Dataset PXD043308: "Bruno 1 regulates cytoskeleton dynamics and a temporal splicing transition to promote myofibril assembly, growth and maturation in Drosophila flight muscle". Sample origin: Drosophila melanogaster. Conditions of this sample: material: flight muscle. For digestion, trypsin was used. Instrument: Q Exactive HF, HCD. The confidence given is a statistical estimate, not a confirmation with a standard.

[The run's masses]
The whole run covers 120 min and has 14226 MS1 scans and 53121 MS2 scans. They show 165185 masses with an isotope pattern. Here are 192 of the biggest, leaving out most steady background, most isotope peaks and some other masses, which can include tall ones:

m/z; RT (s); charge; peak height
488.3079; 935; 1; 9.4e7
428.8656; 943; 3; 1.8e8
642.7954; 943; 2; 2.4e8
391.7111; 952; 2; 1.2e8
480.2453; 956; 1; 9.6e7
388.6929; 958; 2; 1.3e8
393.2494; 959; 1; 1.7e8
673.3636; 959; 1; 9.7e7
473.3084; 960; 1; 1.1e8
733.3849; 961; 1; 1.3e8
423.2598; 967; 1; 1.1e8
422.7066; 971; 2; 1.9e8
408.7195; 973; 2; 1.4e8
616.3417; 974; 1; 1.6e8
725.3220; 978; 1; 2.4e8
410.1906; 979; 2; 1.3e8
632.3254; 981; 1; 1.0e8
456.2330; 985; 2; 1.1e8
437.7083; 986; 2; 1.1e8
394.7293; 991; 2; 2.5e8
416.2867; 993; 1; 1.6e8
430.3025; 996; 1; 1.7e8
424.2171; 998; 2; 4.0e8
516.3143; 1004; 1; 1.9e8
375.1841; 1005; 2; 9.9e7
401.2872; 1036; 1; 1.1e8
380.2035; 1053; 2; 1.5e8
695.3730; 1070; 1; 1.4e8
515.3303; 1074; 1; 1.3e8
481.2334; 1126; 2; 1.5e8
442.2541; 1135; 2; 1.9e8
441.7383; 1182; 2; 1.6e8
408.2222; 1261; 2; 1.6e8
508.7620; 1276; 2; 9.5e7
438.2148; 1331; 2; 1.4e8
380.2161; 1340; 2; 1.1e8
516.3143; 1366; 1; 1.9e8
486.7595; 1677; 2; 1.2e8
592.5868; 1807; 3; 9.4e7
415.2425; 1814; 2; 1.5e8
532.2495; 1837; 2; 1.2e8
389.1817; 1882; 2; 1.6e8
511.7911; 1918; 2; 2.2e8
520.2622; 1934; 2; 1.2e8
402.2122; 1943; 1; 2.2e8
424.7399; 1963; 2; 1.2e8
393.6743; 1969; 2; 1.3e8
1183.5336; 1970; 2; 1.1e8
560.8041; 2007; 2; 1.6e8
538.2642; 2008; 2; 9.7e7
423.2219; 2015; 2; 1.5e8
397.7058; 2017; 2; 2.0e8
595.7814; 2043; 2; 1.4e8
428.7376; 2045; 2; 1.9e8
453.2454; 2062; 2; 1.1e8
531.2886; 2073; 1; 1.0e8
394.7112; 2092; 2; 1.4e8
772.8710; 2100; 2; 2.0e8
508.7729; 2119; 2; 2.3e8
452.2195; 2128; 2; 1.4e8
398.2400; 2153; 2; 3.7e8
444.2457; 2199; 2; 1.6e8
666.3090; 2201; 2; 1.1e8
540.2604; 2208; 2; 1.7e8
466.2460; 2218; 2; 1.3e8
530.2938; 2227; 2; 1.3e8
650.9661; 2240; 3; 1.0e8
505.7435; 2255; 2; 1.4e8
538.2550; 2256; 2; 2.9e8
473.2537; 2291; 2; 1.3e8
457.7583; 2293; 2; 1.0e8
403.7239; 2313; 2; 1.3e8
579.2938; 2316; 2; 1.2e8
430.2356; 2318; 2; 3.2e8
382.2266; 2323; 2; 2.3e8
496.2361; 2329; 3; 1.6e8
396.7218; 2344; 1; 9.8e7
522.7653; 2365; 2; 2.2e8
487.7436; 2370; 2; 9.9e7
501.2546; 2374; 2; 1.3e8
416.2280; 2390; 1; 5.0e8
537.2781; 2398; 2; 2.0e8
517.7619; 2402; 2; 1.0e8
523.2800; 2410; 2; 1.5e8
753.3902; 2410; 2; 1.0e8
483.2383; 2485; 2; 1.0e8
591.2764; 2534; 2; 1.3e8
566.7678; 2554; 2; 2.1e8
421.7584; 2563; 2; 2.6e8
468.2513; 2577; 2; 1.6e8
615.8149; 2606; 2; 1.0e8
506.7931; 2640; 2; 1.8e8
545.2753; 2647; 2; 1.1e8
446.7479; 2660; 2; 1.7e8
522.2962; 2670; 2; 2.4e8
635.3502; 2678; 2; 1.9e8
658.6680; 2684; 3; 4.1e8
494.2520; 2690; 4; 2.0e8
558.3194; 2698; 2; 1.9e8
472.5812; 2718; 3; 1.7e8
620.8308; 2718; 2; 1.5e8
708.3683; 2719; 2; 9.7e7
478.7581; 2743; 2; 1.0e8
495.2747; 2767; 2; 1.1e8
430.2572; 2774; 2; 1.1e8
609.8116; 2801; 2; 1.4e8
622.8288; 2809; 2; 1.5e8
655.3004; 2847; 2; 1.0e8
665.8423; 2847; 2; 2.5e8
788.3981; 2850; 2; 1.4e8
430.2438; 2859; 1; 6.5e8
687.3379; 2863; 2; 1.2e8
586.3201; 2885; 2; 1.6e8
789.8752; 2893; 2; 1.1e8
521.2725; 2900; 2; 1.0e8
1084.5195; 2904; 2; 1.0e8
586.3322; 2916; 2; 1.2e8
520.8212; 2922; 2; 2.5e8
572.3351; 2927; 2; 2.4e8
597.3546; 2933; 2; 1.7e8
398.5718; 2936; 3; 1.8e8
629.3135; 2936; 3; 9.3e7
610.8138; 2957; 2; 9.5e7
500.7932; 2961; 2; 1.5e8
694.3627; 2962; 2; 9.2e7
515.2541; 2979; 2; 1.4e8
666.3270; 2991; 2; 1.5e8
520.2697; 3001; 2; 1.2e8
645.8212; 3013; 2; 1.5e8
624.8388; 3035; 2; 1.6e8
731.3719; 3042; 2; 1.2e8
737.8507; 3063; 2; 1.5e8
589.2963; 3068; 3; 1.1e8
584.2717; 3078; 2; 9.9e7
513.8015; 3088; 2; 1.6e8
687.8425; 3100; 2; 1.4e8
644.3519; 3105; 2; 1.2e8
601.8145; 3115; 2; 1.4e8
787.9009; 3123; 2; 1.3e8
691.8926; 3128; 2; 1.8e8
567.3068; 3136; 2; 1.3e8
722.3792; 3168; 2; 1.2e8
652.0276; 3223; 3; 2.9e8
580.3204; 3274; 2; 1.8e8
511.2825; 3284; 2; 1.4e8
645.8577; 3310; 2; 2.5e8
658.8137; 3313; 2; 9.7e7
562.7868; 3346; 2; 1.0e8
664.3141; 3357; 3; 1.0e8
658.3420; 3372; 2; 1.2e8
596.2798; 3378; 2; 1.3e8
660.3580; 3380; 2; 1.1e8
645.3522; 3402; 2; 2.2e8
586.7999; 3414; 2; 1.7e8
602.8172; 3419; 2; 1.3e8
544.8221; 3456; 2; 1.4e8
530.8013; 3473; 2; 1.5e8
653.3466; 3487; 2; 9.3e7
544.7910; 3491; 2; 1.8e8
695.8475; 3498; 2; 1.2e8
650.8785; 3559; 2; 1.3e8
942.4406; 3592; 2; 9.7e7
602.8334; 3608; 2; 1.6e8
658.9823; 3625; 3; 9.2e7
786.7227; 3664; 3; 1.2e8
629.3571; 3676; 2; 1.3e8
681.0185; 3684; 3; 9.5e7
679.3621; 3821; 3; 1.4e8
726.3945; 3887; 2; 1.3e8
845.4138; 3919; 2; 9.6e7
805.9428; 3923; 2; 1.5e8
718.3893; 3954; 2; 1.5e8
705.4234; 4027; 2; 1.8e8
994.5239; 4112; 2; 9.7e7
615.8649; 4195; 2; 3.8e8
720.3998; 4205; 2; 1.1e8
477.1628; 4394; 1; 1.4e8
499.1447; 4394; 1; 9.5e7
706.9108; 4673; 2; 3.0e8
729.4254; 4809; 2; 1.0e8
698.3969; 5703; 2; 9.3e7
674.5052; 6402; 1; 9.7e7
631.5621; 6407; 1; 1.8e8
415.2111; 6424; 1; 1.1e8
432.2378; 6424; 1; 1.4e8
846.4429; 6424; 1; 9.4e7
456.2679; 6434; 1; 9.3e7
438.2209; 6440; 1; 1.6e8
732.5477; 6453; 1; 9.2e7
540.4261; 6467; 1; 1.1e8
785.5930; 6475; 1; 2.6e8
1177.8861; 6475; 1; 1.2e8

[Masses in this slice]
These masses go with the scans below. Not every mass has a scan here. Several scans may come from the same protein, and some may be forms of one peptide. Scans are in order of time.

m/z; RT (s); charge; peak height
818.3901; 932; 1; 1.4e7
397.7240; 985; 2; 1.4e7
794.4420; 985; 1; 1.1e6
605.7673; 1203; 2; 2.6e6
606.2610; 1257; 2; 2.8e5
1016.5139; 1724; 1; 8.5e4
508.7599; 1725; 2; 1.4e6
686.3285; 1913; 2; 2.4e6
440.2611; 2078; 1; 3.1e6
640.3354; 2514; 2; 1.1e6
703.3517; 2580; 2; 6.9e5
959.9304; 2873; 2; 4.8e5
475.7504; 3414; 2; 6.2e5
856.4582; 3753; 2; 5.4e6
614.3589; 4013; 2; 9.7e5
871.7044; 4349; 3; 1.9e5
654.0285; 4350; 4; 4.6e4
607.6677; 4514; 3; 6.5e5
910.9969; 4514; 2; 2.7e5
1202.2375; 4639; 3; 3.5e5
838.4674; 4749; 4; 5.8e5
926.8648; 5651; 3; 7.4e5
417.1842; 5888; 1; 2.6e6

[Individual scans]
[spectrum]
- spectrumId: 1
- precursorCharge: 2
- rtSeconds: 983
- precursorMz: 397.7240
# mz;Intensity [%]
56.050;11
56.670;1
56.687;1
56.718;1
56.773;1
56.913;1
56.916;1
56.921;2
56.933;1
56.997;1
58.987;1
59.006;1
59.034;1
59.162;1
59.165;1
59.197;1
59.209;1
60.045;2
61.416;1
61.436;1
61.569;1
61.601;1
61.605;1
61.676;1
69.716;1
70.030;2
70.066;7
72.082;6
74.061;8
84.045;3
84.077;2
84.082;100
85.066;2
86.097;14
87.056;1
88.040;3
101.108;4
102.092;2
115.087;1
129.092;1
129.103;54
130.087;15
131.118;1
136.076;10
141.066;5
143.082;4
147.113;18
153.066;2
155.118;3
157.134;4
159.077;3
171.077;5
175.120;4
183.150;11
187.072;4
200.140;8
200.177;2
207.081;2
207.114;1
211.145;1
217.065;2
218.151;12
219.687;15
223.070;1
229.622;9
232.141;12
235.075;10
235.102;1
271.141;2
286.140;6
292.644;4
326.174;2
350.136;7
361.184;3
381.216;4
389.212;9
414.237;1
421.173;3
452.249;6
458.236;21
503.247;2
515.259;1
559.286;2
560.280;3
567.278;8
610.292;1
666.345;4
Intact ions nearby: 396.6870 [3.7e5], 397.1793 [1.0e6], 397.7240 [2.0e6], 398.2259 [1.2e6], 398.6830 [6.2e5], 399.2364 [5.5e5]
Likeliest peptide: KVDAYAK (very high)
Source protein: AT01533p (Tmem214, Q9VKM7)
Peak labels:
- 147.113: y1
- 218.151: y2
- 381.216: y3
- 452.249: y4
- 567.278: y5
- 666.345: y6
- 414.237: b4
- 129.103: y1-H2O
- 130.087: y1-NH3
- 200.140: y2-H2O
- 211.145: b2-NH3
- 326.174: b3-NH3
- 559.286: b5-H2O
- 560.280: b5-NH3
- 101.108: a1
- 200.177: a2
- 389.212: precursor-NH3++
- 286.140: int. VDA
- 350.136: int. DAY
- 421.173: int. DAYA
- 72.082: immonium V
- 84.082: immonium K-NH3
- 88.040: immonium D
- 136.076: immonium Y

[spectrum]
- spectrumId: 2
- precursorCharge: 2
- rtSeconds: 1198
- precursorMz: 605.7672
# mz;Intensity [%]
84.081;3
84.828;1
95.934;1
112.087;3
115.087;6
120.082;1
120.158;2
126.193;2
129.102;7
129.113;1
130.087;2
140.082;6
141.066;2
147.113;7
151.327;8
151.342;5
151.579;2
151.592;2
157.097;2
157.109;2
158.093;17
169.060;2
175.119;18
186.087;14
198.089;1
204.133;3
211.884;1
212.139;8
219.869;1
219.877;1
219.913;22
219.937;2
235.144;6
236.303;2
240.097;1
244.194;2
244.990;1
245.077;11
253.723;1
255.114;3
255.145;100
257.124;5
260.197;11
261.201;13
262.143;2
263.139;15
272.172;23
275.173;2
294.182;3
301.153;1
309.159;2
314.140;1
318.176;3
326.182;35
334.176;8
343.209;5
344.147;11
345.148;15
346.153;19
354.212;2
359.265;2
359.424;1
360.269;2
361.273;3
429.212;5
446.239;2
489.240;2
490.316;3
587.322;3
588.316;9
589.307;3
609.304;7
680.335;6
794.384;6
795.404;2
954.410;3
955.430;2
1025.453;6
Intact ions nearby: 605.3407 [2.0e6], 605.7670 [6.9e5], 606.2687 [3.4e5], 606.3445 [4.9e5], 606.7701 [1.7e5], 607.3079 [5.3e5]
Likeliest peptide: NAAC[+57.0215]NAYQNGK (very high)
Source protein: AT01533p (Tmem214, Q9VKM7)
Peak labels:
- 147.113: y1
- 204.133: y2
- 318.176: y3
- 446.239: y4
- 609.304: y5
- 680.335: y6
- 794.384: y7
- 954.410: y8
- 1025.453: y9
- 186.087: b2
- 257.124: b3
- 129.102: y1-H2O
- 130.087: y1-NH3
- 301.153: y3-NH3
- 429.212: y4-NH3
- 169.060: b2-NH3
- 240.097: b3-NH3
- 158.093: a2
- 84.081: immonium K-NH3

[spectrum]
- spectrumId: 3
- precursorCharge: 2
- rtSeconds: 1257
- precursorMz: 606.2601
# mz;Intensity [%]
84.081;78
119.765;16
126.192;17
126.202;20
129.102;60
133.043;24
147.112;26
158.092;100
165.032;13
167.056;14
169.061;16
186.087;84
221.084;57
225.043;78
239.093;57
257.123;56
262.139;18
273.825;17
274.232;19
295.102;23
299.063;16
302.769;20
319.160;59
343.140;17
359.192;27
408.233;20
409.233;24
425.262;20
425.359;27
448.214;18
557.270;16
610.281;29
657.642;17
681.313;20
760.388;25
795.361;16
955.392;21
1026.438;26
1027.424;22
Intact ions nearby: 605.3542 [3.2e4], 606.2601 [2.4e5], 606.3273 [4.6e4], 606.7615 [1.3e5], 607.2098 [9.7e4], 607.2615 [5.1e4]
Compared with scan 2, this peptide measures about 0.99 Da heavier. Shared peaks include scan 2's b2, b3 and y1. Shifted by that mass: scan 2's y3 to 319.160, y5 to 610.281, y6 to 681.313, y7 to 795.361, y8 to 955.392.
Likeliest peptide: NAAC[+57.0215]NAYQN[+0.9840]GK (high)
Source protein: AT01533p (Tmem214, Q9VKM7)
Peak labels:
- 147.112: y1
- 319.160: y3
- 610.281: y5
- 681.313: y6
- 795.361: y7
- 955.392: y8
- 1026.438: y9
- 186.087: b2
- 257.123: b3
- 129.102: y1-H2O
- 169.061: b2-NH3
- 158.092: a2
- 84.081: immonium K-NH3
- 133.043: immonium C(cam)

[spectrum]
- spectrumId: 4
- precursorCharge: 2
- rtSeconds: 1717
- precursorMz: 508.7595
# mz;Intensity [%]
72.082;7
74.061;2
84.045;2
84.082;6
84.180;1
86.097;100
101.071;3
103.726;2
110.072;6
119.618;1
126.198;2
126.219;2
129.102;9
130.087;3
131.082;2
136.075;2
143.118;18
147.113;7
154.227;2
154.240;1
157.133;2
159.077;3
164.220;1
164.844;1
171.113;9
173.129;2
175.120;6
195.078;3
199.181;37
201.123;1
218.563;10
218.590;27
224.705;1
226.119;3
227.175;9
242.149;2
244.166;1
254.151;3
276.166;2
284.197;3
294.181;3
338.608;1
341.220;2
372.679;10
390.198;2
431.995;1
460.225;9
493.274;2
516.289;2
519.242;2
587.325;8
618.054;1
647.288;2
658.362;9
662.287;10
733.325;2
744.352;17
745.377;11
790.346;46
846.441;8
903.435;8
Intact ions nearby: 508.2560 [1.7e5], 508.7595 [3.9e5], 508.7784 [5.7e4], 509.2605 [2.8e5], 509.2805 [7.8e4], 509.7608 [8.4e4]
Likeliest peptide: ILGASDNNGR (very high)
Source protein: Heterochromatin protein 1 (Su(var)205, P05205)
Peak labels:
- 175.120: y1
- 460.225: y4
- 662.287: y6
- 733.325: y7
- 790.346: y8
- 903.435: y9
- 227.175: b2
- 284.197: b3
- 199.181: a2
- 131.082: int. AS-CO
- 143.118: int. LG-CO
- 159.077: int. AS
- 171.113: int. LG
- 242.149: int. LGA
- 86.097: immonium L/I

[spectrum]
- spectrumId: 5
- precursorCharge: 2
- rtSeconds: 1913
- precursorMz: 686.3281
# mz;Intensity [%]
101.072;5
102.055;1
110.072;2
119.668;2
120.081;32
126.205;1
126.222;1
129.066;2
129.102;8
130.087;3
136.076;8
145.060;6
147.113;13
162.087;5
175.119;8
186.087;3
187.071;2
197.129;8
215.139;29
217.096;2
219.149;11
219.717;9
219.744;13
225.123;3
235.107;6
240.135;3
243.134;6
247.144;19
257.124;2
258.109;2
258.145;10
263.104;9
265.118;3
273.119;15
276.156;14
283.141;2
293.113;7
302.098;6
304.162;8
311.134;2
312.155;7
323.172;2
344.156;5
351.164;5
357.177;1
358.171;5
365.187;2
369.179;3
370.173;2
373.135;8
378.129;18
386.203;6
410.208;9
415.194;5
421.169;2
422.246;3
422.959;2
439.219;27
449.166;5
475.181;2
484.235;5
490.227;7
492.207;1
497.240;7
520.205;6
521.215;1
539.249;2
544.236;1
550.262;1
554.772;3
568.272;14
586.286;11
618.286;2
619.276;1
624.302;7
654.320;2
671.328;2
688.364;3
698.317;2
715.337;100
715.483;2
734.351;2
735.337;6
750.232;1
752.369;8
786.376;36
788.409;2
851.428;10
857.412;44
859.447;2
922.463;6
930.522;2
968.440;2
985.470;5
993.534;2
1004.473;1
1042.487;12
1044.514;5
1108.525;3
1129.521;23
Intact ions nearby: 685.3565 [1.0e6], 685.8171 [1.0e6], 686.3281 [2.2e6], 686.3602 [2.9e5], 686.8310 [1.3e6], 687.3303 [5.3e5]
Likeliest peptide: ELSGQAAPQGEER (very high)
Source protein: Synaptic plasticity regulator PANTS (Dmel\CG15908, Q4QPU3)
Peak labels:
- 175.119: y1
- 304.162: y2
- 490.227: y4
- 618.286: y5
- 715.337: y6
- 358.171: y6++
- 786.376: y7
- 857.412: y8
- 985.470: y9
- 1042.487: y10
- 1129.521: y11
- 243.134: b2
- 586.286: b6
- 415.194: y3-H2O
- 698.317: y6-NH3
- 968.440: y9-NH3
- 484.235: y9-H2O++
- 225.123: b2-H2O
- 312.155: b3-H2O
- 369.179: b4-H2O
- 497.240: b5-H2O
- 568.272: b6-H2O
- 102.055: a1
- 215.139: a2
- 145.060: int. SG
- 186.087: int. GQ
- 187.071: int. GE
- 240.135: int. AAP
- 257.124: int. GQA
- 258.145: int. LSG
- 273.119: int. SGQ
- 283.141: int. PQG
- 344.156: int. SGQA
- 386.203: int. LSGQ
- 101.072: immonium Q

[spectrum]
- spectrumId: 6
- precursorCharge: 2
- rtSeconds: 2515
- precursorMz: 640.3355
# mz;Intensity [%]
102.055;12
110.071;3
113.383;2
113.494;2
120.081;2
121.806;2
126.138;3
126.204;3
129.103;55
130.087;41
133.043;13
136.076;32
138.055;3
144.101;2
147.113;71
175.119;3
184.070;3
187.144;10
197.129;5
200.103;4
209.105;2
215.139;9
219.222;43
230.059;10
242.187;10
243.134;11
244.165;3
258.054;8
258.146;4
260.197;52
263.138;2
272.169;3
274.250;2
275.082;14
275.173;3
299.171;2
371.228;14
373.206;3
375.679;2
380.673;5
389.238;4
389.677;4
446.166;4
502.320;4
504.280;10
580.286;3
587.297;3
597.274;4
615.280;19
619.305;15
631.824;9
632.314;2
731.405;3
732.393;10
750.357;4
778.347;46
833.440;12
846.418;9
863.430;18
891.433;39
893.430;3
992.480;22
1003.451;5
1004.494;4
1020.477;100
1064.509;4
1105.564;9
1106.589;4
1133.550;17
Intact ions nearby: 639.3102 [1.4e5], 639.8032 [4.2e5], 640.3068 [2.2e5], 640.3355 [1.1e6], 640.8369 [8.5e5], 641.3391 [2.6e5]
Likeliest peptide: RNENTYLELK (very high)
Source protein: Synaptic plasticity regulator PANTS (Dmel\CG15908, Q4QPU3)
Peak labels:
- 147.113: y1
- 260.197: y2
- 389.238: y3
- 502.320: y4
- 615.280: b5
- 778.347: b6
- 389.677: b6++
- 891.433: b7
- 1020.477: b8
- 1133.550: b9
- 129.103: y1-H2O
- 130.087: y1-NH3
- 242.187: y2-H2O
- 371.228: y3-H2O
- 992.480: y8-NH3
- 1105.564: y9-H2O
- 597.274: b5-H2O
- 380.673: b6-H2O++
- 1003.451: b8-NH3
- 750.357: a6
- 863.430: a7
- 631.824: precursor-NH3++
- 215.139: int. LE-CO
- 243.134: int. LE
- 102.055: immonium E
- 136.076: immonium Y

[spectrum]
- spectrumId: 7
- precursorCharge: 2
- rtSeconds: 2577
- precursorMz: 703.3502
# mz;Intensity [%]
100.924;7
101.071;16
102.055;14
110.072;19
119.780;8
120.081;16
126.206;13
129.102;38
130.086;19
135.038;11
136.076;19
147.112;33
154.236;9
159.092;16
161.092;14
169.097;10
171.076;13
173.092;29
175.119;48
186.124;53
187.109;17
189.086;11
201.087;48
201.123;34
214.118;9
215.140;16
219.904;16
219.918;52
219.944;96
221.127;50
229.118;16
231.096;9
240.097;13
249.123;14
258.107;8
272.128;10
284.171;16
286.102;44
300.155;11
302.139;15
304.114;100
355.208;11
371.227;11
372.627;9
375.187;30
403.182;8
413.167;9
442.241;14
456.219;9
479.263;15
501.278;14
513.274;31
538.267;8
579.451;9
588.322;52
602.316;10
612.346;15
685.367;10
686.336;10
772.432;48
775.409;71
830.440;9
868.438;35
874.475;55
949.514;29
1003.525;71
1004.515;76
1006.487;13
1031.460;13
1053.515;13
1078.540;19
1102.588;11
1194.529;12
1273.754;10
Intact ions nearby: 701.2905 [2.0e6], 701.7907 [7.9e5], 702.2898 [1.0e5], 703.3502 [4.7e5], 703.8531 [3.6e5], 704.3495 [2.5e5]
Likeliest peptide: TSDVEVYVASAHK (very high)
Source protein: histidine--tRNA ligase (HisRS, Q8IQX8)
Peak labels:
- 147.112: y1
- 284.171: y2
- 355.208: y3
- 442.241: y4
- 513.274: y5
- 612.346: y6
- 775.409: y7
- 874.475: y8
- 1003.525: y9
- 1102.588: y10
- 189.086: b2
- 304.114: b3
- 403.182: b4
- 129.102: y1-H2O
- 130.086: y1-NH3
- 171.076: b2-H2O
- 286.102: b3-H2O
- 161.092: a2
- 375.187: a4
- 102.055: immonium E
- 110.072: immonium H
- 136.076: immonium Y

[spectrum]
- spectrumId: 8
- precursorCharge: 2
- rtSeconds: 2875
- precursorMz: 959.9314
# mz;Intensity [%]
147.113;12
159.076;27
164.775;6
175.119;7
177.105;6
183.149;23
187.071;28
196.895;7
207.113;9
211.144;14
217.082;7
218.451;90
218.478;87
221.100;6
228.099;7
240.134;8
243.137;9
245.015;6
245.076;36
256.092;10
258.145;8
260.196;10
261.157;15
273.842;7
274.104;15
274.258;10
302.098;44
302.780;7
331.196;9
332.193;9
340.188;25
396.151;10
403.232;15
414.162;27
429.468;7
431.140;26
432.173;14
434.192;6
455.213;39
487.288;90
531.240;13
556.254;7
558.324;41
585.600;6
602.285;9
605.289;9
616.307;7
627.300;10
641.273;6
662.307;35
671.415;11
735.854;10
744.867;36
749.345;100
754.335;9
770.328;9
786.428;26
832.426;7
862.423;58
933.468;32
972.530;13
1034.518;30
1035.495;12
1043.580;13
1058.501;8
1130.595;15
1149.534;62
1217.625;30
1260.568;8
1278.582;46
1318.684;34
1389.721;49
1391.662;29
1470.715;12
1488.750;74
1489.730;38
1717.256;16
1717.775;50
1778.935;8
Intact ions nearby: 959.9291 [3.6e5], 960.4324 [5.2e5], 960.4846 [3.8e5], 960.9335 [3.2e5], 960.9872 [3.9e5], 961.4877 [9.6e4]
Likeliest peptide: GEDEPLEDTAISGSDAANK (very high)
Source protein: Phosphatidate cytidylyltransferase, photoreceptor-specific (Cds, P56079)
Peak labels:
- 147.113: y1
- 261.157: y2
- 332.193: y3
- 403.232: y4
- 605.289: y6
- 662.307: y7
- 749.345: y8
- 862.423: y9
- 933.468: y10
- 1034.518: y11
- 1149.534: y12
- 1278.582: y13
- 1391.662: y14
- 744.867: y15++
- 187.071: b2
- 302.098: b3
- 431.140: b4
- 641.273: b6
- 770.328: b7
- 1260.568: y13-H2O
- 1470.715: y15-H2O
- 735.854: y15-H2O++
- 159.076: a2
- 274.104: a3
- 240.134: int. ISG-H2O
- 258.145: int. ISG
- 340.188: int. EPL
- 455.213: int. DEPL
- 627.300: int. PLEDTA

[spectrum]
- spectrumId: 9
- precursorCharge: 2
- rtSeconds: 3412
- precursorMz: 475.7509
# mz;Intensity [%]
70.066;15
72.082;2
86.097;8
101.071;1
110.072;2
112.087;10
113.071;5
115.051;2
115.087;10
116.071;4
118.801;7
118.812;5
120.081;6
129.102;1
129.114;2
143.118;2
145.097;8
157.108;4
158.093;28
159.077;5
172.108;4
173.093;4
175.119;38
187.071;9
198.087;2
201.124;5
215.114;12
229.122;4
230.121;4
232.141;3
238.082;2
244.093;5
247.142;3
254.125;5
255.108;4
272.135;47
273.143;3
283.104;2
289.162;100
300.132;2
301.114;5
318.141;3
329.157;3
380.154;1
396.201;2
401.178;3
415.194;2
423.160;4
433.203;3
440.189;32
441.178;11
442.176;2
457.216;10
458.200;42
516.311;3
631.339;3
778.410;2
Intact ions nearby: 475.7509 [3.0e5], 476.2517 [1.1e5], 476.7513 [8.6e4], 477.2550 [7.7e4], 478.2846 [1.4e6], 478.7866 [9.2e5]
Likeliest peptide: TAFDLLDR (very high)
Source protein: Calcium-binding protein E63-1 (Eip63F-1, P48593)
Peak labels:
- 175.119: y1
- 516.311: y4
- 631.339: y5
- 778.410: y6
- 173.093: b2
- 157.108: y1-H2O
- 158.093: y1-NH3
- 272.135: y2-H2O
- 145.097: a2
- 86.097: immonium L/I
- 112.087: immonium R-NH3
- 120.081: immonium F
- 129.114: immonium R

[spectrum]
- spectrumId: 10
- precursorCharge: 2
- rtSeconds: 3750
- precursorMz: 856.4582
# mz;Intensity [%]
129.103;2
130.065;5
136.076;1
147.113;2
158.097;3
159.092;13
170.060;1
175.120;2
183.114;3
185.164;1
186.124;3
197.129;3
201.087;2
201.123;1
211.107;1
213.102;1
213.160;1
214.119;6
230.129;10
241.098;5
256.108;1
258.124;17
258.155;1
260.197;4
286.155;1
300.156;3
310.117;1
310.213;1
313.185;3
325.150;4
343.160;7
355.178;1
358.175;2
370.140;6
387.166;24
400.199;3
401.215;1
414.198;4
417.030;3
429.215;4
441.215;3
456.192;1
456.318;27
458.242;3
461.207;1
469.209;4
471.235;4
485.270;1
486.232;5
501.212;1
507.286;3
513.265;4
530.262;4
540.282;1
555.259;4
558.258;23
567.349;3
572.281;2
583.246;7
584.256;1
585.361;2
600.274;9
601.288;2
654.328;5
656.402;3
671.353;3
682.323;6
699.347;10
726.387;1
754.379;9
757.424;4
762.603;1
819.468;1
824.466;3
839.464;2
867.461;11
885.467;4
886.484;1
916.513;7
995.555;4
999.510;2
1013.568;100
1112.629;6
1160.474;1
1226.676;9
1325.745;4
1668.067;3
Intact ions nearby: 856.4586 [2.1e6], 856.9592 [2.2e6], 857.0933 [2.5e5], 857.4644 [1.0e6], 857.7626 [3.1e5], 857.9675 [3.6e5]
Likeliest peptide: WAEVNVPPYAEPVIK (very high)
Source protein: AT01533p (Tmem214, Q9VKM7)
Peak labels:
- 147.113: y1
- 260.197: y2
- 456.318: y4
- 585.361: y5
- 656.402: y6
- 819.468: y7
- 916.513: y8
- 1013.568: y9
- 507.286: y9++
- 1112.629: y10
- 1226.676: y11
- 1325.745: y12
- 258.124: b2
- 387.166: b3
- 486.232: b4
- 600.274: b5
- 699.347: b6
- 129.103: y1-H2O
- 567.349: y5-H2O
- 995.555: y9-H2O
- 583.246: b5-NH3
- 682.323: b6-NH3
- 230.129: a2
- 458.242: a4
- 572.281: a5
- 671.353: a6
- 185.164: int. VI-CO
- 186.124: int. VN-CO
- 197.129: int. VP
- 201.087: int. AE
- 213.160: int. VI
- 214.119: int. VN
- 300.156: int. AEV
- 310.213: int. PVI
- 313.185: int. VNV
- 325.150: int. EVN-H2O
- 343.160: int. EVN
- 358.175: int. PPY
- 414.198: int. AEVN
- 429.215: int. PPYA
- 558.258: int. PPYAE
- 136.076: immonium Y
- 159.092: immonium W

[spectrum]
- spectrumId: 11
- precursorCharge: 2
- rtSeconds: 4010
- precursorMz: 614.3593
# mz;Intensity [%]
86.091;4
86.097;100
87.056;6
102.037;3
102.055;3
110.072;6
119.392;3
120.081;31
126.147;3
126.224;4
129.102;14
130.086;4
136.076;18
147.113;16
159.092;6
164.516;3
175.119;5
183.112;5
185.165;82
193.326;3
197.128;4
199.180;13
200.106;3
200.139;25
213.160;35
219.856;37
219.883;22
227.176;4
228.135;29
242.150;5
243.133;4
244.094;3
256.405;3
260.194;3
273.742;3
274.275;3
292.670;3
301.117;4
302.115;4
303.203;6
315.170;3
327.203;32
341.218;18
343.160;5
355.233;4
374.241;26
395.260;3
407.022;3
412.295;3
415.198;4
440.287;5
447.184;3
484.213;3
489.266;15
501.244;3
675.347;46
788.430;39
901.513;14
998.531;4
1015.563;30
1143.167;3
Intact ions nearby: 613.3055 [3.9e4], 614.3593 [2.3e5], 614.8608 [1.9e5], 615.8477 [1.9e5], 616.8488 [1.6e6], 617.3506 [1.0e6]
Likeliest peptide: VLNLLWDAGVK (very high)
Source protein: histidine--tRNA ligase (HisRS, Q8IQX8)
Peak labels:
- 147.113: y1
- 303.203: y3
- 374.241: y4
- 489.266: y5
- 675.347: y6
- 788.430: y7
- 901.513: y8
- 1015.563: y9
- 213.160: b2
- 327.203: b3
- 440.287: b4
- 129.102: y1-H2O
- 130.086: y1-NH3
- 998.531: y9-NH3
- 185.165: a2
- 412.295: a4
- 199.180: int. LL-CO
- 200.139: int. LN-CO
- 227.176: int. LL
- 228.135: int. LN
- 244.094: int. DAG
- 302.115: int. WD
- 341.218: int. LNL
- 343.160: int. DAGV
- 415.198: int. LWD
- 86.097: immonium L/I
- 87.056: immonium N
- 159.092: immonium W

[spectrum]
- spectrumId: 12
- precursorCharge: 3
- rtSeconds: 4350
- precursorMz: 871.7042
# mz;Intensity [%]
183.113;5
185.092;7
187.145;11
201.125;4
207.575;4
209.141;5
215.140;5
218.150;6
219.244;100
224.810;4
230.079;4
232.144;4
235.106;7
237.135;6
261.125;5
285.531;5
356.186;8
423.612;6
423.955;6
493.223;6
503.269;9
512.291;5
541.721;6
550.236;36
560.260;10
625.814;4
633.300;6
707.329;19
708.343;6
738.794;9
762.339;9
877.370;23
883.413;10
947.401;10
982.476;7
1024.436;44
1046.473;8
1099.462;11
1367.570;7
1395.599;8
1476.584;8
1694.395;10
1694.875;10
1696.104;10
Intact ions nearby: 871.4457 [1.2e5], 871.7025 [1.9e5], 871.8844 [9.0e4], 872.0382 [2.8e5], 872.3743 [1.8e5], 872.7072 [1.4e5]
Likeliest peptide: HVHADFYNDFDDLFDEDNWAK (very high)
Source protein: COP9 signalosome complex subunit 9 homolog (CG17059, Q7JVR7)
Peak labels:
- 218.150: y2
- 633.300: y5
- 762.339: y6
- 877.370: y7
- 1024.436: y8
- 1367.570: y11
- 237.135: b2
- 560.260: b5
- 707.329: b6
- 1099.462: b9
- 550.236: b9++
- 1476.584: b12
- 738.794: b12++
- 201.125: y2-NH3
- 356.186: b3-H2O
- 541.721: b9-NH3++
- 209.141: a2
- 230.079: int. ND

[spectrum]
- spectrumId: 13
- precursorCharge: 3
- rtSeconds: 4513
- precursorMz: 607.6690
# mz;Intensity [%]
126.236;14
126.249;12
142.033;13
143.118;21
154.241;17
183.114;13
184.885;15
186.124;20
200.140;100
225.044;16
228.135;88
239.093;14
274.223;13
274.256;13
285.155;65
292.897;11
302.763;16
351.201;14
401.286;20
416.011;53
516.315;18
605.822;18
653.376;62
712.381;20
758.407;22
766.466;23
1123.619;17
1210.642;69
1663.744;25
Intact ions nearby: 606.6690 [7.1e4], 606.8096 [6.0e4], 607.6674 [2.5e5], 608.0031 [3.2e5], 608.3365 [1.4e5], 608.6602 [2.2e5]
Likeliest peptide: NLGINVSDELIHDLIR (very high)
Source protein: Calcium-binding protein E63-1 (Eip63F-1, P48593)
Peak labels:
- 401.286: y3
- 516.315: y4
- 653.376: y5
- 766.466: y6
- 1123.619: y9
- 1210.642: y10
- 605.822: y10++
- 712.381: y12++
- 228.135: b2
- 285.155: b3
- 758.407: b14-H2O++
- 200.140: a2

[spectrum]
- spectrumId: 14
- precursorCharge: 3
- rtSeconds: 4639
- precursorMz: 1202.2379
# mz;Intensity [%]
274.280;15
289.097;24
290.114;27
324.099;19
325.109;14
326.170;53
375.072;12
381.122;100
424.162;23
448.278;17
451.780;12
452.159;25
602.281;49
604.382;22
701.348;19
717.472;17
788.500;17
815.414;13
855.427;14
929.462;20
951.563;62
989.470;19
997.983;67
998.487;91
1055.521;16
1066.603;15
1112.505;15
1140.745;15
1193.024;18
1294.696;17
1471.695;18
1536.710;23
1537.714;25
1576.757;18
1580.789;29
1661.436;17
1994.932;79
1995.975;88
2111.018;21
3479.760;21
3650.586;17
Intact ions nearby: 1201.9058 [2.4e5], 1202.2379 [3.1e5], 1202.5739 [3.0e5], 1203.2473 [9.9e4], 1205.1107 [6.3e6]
Likeliest peptide: no peptide assigned

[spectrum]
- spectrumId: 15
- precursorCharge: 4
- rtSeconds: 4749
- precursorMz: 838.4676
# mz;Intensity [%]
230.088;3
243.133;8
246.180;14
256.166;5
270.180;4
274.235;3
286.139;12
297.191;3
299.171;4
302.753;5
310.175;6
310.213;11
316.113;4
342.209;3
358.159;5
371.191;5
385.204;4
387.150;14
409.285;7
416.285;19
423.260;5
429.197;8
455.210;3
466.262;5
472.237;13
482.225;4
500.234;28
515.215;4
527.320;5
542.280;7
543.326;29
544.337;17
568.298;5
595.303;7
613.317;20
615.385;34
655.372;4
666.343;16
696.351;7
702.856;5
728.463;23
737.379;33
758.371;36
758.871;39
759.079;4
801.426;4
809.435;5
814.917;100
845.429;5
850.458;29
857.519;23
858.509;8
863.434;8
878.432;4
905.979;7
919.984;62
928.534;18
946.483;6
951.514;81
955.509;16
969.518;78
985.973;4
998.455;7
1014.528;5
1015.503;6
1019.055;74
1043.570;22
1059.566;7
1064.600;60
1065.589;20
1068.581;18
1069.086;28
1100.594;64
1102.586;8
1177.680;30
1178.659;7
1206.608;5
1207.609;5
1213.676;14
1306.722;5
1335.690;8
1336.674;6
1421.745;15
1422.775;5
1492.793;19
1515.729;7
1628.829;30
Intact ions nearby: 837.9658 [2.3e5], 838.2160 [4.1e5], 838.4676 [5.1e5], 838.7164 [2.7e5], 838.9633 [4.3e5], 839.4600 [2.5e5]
Likeliest peptide: LLVQLQHC[+57.0215]EEHQIPLVVVLGDAELAQGLVK as its M+2 isotope (very high)
Source protein: histidine--tRNA ligase (HisRS, Q8IQX8)
Peak labels:
- 246.180: y2
- 416.285: y4
- 544.337: y5
- 615.385: y6
- 728.463: y7
- 857.519: y8
- 928.534: y9
- 1043.570: y10
- 1100.594: y11
- 1213.676: y12
- 1515.729: b12
- 758.371: b12++
- 1628.829: b13
- 814.917: b13++
- 863.434: b14++
- 919.984: b15++
- 969.518: b16++
- 1019.055: b17++
- 1068.581: b18++
- 527.320: y5-NH3
- 542.280: y11-NH3++
- 1059.566: b18-H2O++
- 243.133: int. EL
- 270.180: int. VLG
- 286.139: int. LGD
- 299.171: int. QGL
- 310.213: int. PLV
- 316.113: int. DAE
- 429.197: int. DAEL
- 758.871: b12++ M+1
- 1069.086: b18++ M+1

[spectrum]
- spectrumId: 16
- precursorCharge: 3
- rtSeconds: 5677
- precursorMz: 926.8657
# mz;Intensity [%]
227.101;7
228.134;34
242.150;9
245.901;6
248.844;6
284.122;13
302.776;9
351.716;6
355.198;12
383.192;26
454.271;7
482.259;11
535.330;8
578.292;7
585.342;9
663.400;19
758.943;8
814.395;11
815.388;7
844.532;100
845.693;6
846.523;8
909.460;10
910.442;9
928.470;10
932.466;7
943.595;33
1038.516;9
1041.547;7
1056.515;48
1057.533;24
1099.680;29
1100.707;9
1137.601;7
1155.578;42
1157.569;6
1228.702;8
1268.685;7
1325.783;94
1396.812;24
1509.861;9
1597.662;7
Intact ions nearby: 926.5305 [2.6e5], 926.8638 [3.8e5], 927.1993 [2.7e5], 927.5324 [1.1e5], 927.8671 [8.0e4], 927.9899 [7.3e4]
Likeliest peptide: unassigned
Some peaks fit a peptide that may have been co-isolated: VQLTAGDELEVLIAPEGVVPVLQFLK, 3+, precursor 926.53. Ions: b2 228.134, b8 814.395, y7 844.532, y8 943.595, b10 1056.515, y10 1099.680, y12 1325.783, y13 1396.812

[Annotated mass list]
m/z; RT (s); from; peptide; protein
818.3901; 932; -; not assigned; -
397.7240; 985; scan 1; KVDAYAK; Tmem214
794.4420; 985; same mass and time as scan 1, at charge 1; KVDAYAK; Tmem214
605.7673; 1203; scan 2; NAAC[+57.0215]NAYQNGK; Tmem214
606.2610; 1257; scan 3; NAAC[+57.0215]NAYQN[+0.9840]GK; Tmem214
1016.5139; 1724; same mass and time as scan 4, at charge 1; ILGASDNNGR; Su(var)205
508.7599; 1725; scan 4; ILGASDNNGR; Su(var)205
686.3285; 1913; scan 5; ELSGQAAPQGEER; Synaptic plasticity regulator PANTS (Q4QPU3)
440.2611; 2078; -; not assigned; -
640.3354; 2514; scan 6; RNENTYLELK; Synaptic plasticity regulator PANTS (Q4QPU3)
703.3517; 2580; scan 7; TSDVEVYVASAHK; HisRS
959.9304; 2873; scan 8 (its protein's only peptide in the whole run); GEDEPLEDTAISGSDAANK; Cds (rests on one peptide)
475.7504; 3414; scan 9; TAFDLLDR; Eip63F-1
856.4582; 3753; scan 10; WAEVNVPPYAEPVIK; Tmem214
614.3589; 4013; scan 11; VLNLLWDAGVK; HisRS
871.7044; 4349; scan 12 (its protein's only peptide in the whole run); HVHADFYNDFDDLFDEDNWAK; CG17059 (rests on one peptide)
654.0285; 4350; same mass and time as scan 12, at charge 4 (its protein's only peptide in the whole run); HVHADFYNDFDDLFDEDNWAK; CG17059 (rests on one peptide)
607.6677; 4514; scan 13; NLGINVSDELIHDLIR; Eip63F-1
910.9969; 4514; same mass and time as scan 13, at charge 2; NLGINVSDELIHDLIR; Eip63F-1
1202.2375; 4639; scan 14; not assigned; -
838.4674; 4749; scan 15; LLVQLQHC[+57.0215]EEHQIPLVVVLGDAELAQGLVK as its M+2 isotope; HisRS
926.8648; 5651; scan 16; not assigned; -
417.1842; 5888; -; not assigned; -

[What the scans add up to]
- Scans 1, 2, 3 and 10: 3 peptides of AT01533p (Tmem214, Q9VKM7). These scans cover residues 552-566, 577-587 and 669-675 of its 677 residues.
- Scans 5 and 6: 2 peptides of Synaptic plasticity regulator PANTS (Dmel\CG15908, Q4QPU3). These scans cover residues 126-135 and 138-150 of its 156 residues.
- Scans 7, 11 and 15: 3 peptides of histidine--tRNA ligase (HisRS, Q8IQX8). These scans cover residues 464-476, 485-495 and 506-535 of its 564 residues.
- Scans 9 and 13: 2 peptides of Calcium-binding protein E63-1 (Eip63F-1, P48593). These scans cover residues 42-49 and 66-81 of its 193 residues.